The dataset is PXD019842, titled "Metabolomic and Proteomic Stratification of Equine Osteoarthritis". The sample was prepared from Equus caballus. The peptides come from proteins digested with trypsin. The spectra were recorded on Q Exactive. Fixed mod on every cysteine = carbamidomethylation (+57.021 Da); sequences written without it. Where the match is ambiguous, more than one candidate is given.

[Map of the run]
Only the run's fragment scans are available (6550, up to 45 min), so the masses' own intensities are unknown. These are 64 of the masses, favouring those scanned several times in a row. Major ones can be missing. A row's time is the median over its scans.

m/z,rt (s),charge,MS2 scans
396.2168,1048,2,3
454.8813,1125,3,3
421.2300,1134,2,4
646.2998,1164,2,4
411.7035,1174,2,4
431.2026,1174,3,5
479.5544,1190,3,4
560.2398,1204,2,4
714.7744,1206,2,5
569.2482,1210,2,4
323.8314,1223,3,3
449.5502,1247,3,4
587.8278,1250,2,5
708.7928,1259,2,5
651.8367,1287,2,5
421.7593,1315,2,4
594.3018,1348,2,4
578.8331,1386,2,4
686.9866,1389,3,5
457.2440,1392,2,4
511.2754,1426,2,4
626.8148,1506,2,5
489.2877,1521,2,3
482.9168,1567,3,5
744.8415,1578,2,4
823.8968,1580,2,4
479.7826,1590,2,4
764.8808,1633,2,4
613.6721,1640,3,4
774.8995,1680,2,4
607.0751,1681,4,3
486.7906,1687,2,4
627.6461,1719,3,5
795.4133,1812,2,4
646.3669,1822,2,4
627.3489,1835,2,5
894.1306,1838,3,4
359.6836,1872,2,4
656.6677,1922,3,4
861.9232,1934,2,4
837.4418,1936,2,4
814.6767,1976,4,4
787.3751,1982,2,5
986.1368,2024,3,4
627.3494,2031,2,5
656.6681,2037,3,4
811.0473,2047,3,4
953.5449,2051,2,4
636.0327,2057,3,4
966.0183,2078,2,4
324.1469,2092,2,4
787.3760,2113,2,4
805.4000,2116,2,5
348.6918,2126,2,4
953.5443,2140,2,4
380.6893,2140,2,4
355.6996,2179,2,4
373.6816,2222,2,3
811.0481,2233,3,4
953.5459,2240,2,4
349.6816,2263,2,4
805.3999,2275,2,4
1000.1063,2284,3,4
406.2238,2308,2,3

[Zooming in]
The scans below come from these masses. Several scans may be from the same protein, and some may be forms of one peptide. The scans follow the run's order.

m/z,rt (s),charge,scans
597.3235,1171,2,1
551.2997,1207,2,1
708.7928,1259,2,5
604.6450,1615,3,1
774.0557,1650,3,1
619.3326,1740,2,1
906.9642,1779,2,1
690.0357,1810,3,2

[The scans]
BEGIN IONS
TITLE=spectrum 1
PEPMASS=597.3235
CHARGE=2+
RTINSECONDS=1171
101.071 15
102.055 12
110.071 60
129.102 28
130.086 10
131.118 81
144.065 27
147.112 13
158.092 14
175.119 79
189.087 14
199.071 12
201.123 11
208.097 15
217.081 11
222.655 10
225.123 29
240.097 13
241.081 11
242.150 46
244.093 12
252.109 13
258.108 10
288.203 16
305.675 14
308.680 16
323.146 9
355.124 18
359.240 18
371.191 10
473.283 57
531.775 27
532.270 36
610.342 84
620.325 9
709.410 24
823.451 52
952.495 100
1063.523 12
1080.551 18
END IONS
Labelled peaks: 175.12: y1 +R | 288.20: y2 +I | 359.24: y3 +A | 473.28: y4 +N | 610.34: y5 +H | 305.68: y5 2+ | 709.41: y6 +V | 823.45: y7 +N | 952.50: y8 +E | 1080.55: y9 +Q | 242.15: b2 +IQ | 371.19: b3 +E | 158.09: y1-NH3 | 1063.52: y9-NH3 | 531.78: y9-H2O 2+ | 532.27: y9-NH3 2+ | 225.12: b2-NH3 | 240.10: QE-H2O internal | 244.09: EN internal | 252.11: HN internal | 258.11: QE internal | 323.15: HNA internal | 101.07: Imm-Q | 102.06: Imm-E | 110.07: Imm-H
Suggested sequence: IQENVHNAIR [high, 99%]
Source protein: Inter-alpha-trypsin inhibitor heavy chain H3 (ITIH3, F7AE68)

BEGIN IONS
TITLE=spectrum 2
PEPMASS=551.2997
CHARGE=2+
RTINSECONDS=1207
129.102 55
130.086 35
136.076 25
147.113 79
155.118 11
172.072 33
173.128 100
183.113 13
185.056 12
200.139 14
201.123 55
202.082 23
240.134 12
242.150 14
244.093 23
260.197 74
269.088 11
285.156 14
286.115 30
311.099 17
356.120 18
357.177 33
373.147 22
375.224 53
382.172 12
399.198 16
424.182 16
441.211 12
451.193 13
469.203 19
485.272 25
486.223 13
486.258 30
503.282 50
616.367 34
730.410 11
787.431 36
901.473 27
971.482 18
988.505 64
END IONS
Labelled peaks: 147.11: y1 +K | 260.20: y2 +L | 375.22: y3 +D | 503.28: y4 +Q | 616.37: y5 +I | 730.41: y6 +N | 787.43: y7 +G | 901.47: y8 +N | 988.51: y9 +S | 201.12: b2 +IS | 129.10: y1-H2O | 130.09: y1-NH3 | 485.27: y4-H2O | 486.26: y4-NH3 | 971.48: y9-NH3 | 183.11: b2-H2O | 469.20: b5-NH3 | 173.13: a2 | 172.07: NG internal | 202.08: SN internal | 242.15: IQ internal | 244.09: QD internal | 285.16: GNI internal | 286.12: NGN internal | 357.18: IQD internal | 373.15: SNGN internal | 399.20: NGNI internal
Suggested sequence: ISNGNIQDLK [high, 99%]
Source protein: BPI fold containing family A member 2 (BPIFA2, F7DU87)

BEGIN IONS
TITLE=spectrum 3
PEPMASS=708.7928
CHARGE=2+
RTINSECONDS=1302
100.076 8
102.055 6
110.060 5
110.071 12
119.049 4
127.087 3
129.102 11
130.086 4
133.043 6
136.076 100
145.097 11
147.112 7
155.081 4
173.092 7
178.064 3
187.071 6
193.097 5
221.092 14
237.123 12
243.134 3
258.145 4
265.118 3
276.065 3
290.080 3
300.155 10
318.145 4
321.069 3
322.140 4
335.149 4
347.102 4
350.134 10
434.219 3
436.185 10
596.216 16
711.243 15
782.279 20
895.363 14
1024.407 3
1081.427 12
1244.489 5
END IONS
Labelled peaks: 147.11: y1 +K | 436.19: y3 +CE | 596.22: y4 +C | 711.24: y5 +D | 782.28: y6 +A | 895.36: y7 +L | 1024.41: y8 +E | 1081.43: y9 +G | 1244.49: y10 +Y | 173.09: b2 +AT | 129.10: y1-H2O | 130.09: y1-NH3 | 258.15: y2-H2O | 155.08: b2-H2O | 318.15: b3-H2O | 145.10: a2 | 187.07: GE internal | 193.10: YG-CO internal | 221.09: YG internal | 237.12: TY-CO internal | 243.13: EL internal | 265.12: TY internal | 276.07: DC internal | 290.08: CE internal | 300.16: GEL internal | 321.07: CC internal | 322.14: TYG internal | 347.10: ADC internal | 350.13: YGE internal | 102.06: Imm-E | 133.04: Imm-C(cam) | 136.08: Imm-Y
Suggested sequence: ATYGELADCCEK [high, 99%]
Source protein: Albumin (ALB, P35747)

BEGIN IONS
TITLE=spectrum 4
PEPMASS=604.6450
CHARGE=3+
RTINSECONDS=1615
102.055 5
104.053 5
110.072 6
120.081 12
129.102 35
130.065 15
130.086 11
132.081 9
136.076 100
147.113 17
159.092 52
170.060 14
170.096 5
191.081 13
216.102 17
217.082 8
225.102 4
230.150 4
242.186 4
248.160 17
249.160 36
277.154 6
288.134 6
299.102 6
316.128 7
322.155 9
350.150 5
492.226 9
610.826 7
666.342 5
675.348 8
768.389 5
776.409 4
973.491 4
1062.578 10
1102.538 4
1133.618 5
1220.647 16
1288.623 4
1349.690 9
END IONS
Labelled peaks: 147.11: y1 +K | 248.16: y2 +T | 1062.58: y9 | 1133.62: y10 +A | 1220.65: y11 +S | 610.83: y11 2+ | 1349.69: y12 +E | 675.35: y12 2+ | 768.39: y13 2+ +W | 277.15: b2 +IY | 129.10: y1-H2O | 130.09: y1-NH3 | 230.15: y2-H2O | 288.13: y5-H2O 2+ | 666.34: y12-H2O 2+ | 249.16: a2 | 217.08: ES internal | 316.13: WE internal | 322.16: YW-CO internal | 350.15: YW internal | 102.06: Imm-E | 136.08: Imm-Y | 159.09: Imm-W
Suggested sequence: IYWESASLLRSEETK [high, 99%]
Source protein: Complement C3 (C3, A0A9L0RG95)

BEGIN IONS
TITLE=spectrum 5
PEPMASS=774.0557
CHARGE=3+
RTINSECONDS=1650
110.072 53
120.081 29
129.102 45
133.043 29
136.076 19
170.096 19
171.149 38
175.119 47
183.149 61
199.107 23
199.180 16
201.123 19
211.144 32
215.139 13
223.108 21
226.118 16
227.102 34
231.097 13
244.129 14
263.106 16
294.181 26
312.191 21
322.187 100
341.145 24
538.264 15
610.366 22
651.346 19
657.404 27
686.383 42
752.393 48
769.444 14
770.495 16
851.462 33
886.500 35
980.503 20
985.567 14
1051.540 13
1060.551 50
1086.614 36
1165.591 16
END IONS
Labelled peaks: 175.12: y1 +R | 322.19: y2 +F | 538.26: y4 +TD | 651.35: y5 +L | 752.39: y6 +T | 851.46: y7 +V | 980.50: y8 +E | 1051.54: y9 +A | 1165.59: y10 +N | 769.44: b7 | 171.15: a2 | 341.15: PEN internal | 120.08: Imm-F | 133.04: Imm-C(cam)
Suggested sequence: VVDKIDVCPENAEVTLTDFR [high, 99%]
Source protein: Cartilage oligomeric matrix protein (COMP, F6U3D3)

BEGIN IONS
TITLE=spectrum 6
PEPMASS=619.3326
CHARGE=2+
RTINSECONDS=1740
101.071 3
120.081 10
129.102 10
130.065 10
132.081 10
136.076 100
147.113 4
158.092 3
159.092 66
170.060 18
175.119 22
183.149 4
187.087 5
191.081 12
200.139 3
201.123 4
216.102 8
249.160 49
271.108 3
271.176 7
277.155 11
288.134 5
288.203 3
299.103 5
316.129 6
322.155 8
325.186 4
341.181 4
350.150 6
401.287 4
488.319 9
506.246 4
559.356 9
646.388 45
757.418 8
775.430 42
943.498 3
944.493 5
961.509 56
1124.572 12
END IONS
Against scan 4, the neutral mass is about 574.26 Da lighter. The peaks in common include scan 4's b2. Moved by the same mass: scan 4's y9 to 488.32 (y4 here), y10 to 559.36 (y5 here), y11 to 646.39 (y6 here), y12 to 775.43 (y7 here).
Labelled peaks: 175.12: y1 +R | 288.20: y2 +L | 401.29: y3 +L | 488.32: y4 +S | 559.36: y5 +A | 646.39: y6 +S | 775.43: y7 +E | 961.51: y8 +W | 1124.57: y9 +Y | 277.16: b2 +IY | 158.09: y1-NH3 | 271.18: y2-NH3 | 757.42: y7-H2O | 943.50: y8-H2O | 249.16: a2 | 201.12: SL internal | 288.13: WE-CO internal | 316.13: WE internal | 322.16: YW-CO internal | 350.15: YW internal | 136.08: Imm-Y | 159.09: Imm-W
Suggested sequence: IYWESASLLR [high, 99%]
Source protein: Complement C3 (C3, A0A9L0RG95)

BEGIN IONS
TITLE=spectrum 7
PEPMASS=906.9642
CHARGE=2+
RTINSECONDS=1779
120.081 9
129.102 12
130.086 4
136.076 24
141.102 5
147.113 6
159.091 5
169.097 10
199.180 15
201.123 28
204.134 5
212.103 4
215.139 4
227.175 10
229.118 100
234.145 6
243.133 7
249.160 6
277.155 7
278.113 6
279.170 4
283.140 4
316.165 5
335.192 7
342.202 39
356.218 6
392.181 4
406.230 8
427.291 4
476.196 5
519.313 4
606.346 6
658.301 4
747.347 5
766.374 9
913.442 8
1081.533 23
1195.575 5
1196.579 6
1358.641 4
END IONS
Labelled peaks: 147.11: y1 +K | 234.15: y2 +S | 335.19: y3 +T | 406.23: y4 +A | 519.31: y5 +L | 606.35: y6 +S | 766.37: y7 +C | 913.44: y8 +F | 1081.53: y10 +PA | 1195.58: y11 +N | 1358.64: y12 +Y | 229.12: b2 +VE | 342.20: b3 +L | 129.10: y1-H2O | 130.09: y1-NH3 | 201.12: a2 | 141.10: PA-CO internal | 169.10: PA internal | 199.18: LL-CO internal | 212.10: NP internal | 215.14: EL-CO internal | 227.18: LL internal | 243.13: EL internal | 249.16: LY-CO internal | 277.16: LY internal | 278.11: YN internal | 283.14: NPA internal | 316.17: PAF internal | 356.22: ELL internal | 476.20: PAFC internal | 120.08: Imm-F | 136.08: Imm-Y | 1196.58: y11 iso1
Suggested sequence: VELLYNPAFCSLATSK [high, 99%]
Source protein: Complement C3 (C3, A0A9L0RG95)

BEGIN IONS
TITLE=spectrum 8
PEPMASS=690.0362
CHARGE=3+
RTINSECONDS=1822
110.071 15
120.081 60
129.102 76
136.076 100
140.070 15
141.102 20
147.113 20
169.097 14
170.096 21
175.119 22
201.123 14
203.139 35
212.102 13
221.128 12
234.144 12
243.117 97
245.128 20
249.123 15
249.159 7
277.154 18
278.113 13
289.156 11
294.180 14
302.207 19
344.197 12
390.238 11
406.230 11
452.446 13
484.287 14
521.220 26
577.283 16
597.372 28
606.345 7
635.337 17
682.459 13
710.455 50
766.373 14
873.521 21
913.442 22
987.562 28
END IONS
Relative to scan 7, this peptide measures about 255.17 Da heavier. Shared peaks include scan 7's y1, y2, y4, y6, y7 and y8. Moved by the same mass: that scan's b2 to 484.29 (b4 here), b3 to 597.37 (b5 here).
Labelled peaks: 147.11: y1 +K | 234.14: y2 +S | 406.23: y4 +AT | 606.35: y6 +SL | 766.37: y7 +C | 913.44: y8 +F | 484.29: b4 | 597.37: b5 +L | 710.46: b6 +L | 873.52: b7 +Y | 987.56: b8 +N | 129.10: y1-H2O | 120.08: b2-NH3 2+ | 682.46: a6 | 141.10: PA-CO internal | 169.10: PA internal | 201.12: SL internal | 212.10: NP internal | 249.16: LY-CO internal | 277.15: LY internal | 278.11: YN internal | 390.24: LLY internal | 136.08: Imm-Y
Suggested sequence: VRVELLYNPAFCSLATSK [high, 99%]
Source protein: Complement C3 (C3, A0A9L0RG95)

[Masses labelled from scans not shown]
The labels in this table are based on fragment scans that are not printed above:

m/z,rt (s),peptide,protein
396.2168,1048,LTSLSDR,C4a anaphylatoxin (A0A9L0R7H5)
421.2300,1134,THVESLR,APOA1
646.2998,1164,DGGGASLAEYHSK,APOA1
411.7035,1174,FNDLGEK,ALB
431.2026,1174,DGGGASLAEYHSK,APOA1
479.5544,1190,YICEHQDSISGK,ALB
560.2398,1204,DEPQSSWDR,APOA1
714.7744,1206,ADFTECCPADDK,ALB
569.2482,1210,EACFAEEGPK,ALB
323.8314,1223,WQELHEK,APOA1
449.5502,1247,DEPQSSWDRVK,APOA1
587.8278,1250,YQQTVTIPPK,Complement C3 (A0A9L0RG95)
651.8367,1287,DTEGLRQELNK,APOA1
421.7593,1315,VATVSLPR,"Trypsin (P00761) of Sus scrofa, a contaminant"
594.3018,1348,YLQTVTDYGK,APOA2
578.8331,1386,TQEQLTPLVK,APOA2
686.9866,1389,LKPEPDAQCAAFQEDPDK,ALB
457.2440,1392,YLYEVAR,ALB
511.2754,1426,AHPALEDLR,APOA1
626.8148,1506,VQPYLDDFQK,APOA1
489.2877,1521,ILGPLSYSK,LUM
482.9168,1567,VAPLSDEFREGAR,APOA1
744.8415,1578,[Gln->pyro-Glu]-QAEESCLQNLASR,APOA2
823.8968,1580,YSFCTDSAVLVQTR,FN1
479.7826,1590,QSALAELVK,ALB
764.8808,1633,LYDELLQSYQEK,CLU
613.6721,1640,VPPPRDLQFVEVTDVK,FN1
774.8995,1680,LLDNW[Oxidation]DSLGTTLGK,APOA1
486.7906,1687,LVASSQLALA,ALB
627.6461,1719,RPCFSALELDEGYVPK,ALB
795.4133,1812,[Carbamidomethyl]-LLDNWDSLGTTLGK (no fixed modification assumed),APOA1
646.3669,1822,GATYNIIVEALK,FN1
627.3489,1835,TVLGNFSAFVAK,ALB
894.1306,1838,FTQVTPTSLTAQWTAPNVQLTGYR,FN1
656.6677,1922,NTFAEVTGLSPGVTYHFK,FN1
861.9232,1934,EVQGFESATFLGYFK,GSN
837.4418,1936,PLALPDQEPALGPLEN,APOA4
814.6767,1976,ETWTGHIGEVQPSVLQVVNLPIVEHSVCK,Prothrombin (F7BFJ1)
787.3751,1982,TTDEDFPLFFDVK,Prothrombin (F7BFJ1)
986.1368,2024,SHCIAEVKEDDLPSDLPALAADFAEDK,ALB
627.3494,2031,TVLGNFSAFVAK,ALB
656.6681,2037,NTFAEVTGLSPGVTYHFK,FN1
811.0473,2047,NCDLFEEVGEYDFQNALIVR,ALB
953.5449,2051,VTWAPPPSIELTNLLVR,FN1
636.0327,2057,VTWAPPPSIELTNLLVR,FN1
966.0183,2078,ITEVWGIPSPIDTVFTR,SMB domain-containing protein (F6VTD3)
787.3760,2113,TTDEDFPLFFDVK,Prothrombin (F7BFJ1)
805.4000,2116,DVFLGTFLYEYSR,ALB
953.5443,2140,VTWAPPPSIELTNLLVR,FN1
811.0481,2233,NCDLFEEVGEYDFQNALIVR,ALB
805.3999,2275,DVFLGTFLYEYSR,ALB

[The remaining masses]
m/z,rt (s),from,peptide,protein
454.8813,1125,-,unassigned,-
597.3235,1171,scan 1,IQENVHNAIR,ITIH3
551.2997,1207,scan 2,ISNGNIQDLK,BPIFA2
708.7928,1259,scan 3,ATYGELADCCEK,ALB
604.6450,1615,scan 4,IYWESASLLRSEETK,Complement C3 (A0A9L0RG95)
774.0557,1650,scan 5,VVDKIDVCPENAEVTLTDFR,COMP
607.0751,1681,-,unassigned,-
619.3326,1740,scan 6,IYWESASLLR,Complement C3 (A0A9L0RG95)
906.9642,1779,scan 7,VELLYNPAFCSLATSK,Complement C3 (A0A9L0RG95)
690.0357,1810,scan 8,VRVELLYNPAFCSLATSK,Complement C3 (A0A9L0RG95)
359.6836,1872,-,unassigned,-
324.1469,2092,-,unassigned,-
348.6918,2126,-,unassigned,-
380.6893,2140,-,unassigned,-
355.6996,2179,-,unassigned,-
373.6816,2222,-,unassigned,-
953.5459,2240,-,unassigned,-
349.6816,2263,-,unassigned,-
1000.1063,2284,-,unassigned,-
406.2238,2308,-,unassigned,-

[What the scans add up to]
- Scans 4, 6, 7 and 8: 4 peptides of Complement C3 (C3, A0A9L0RG95). These scans cover residues 935-952 and 1384-1398 of its 1736 residues.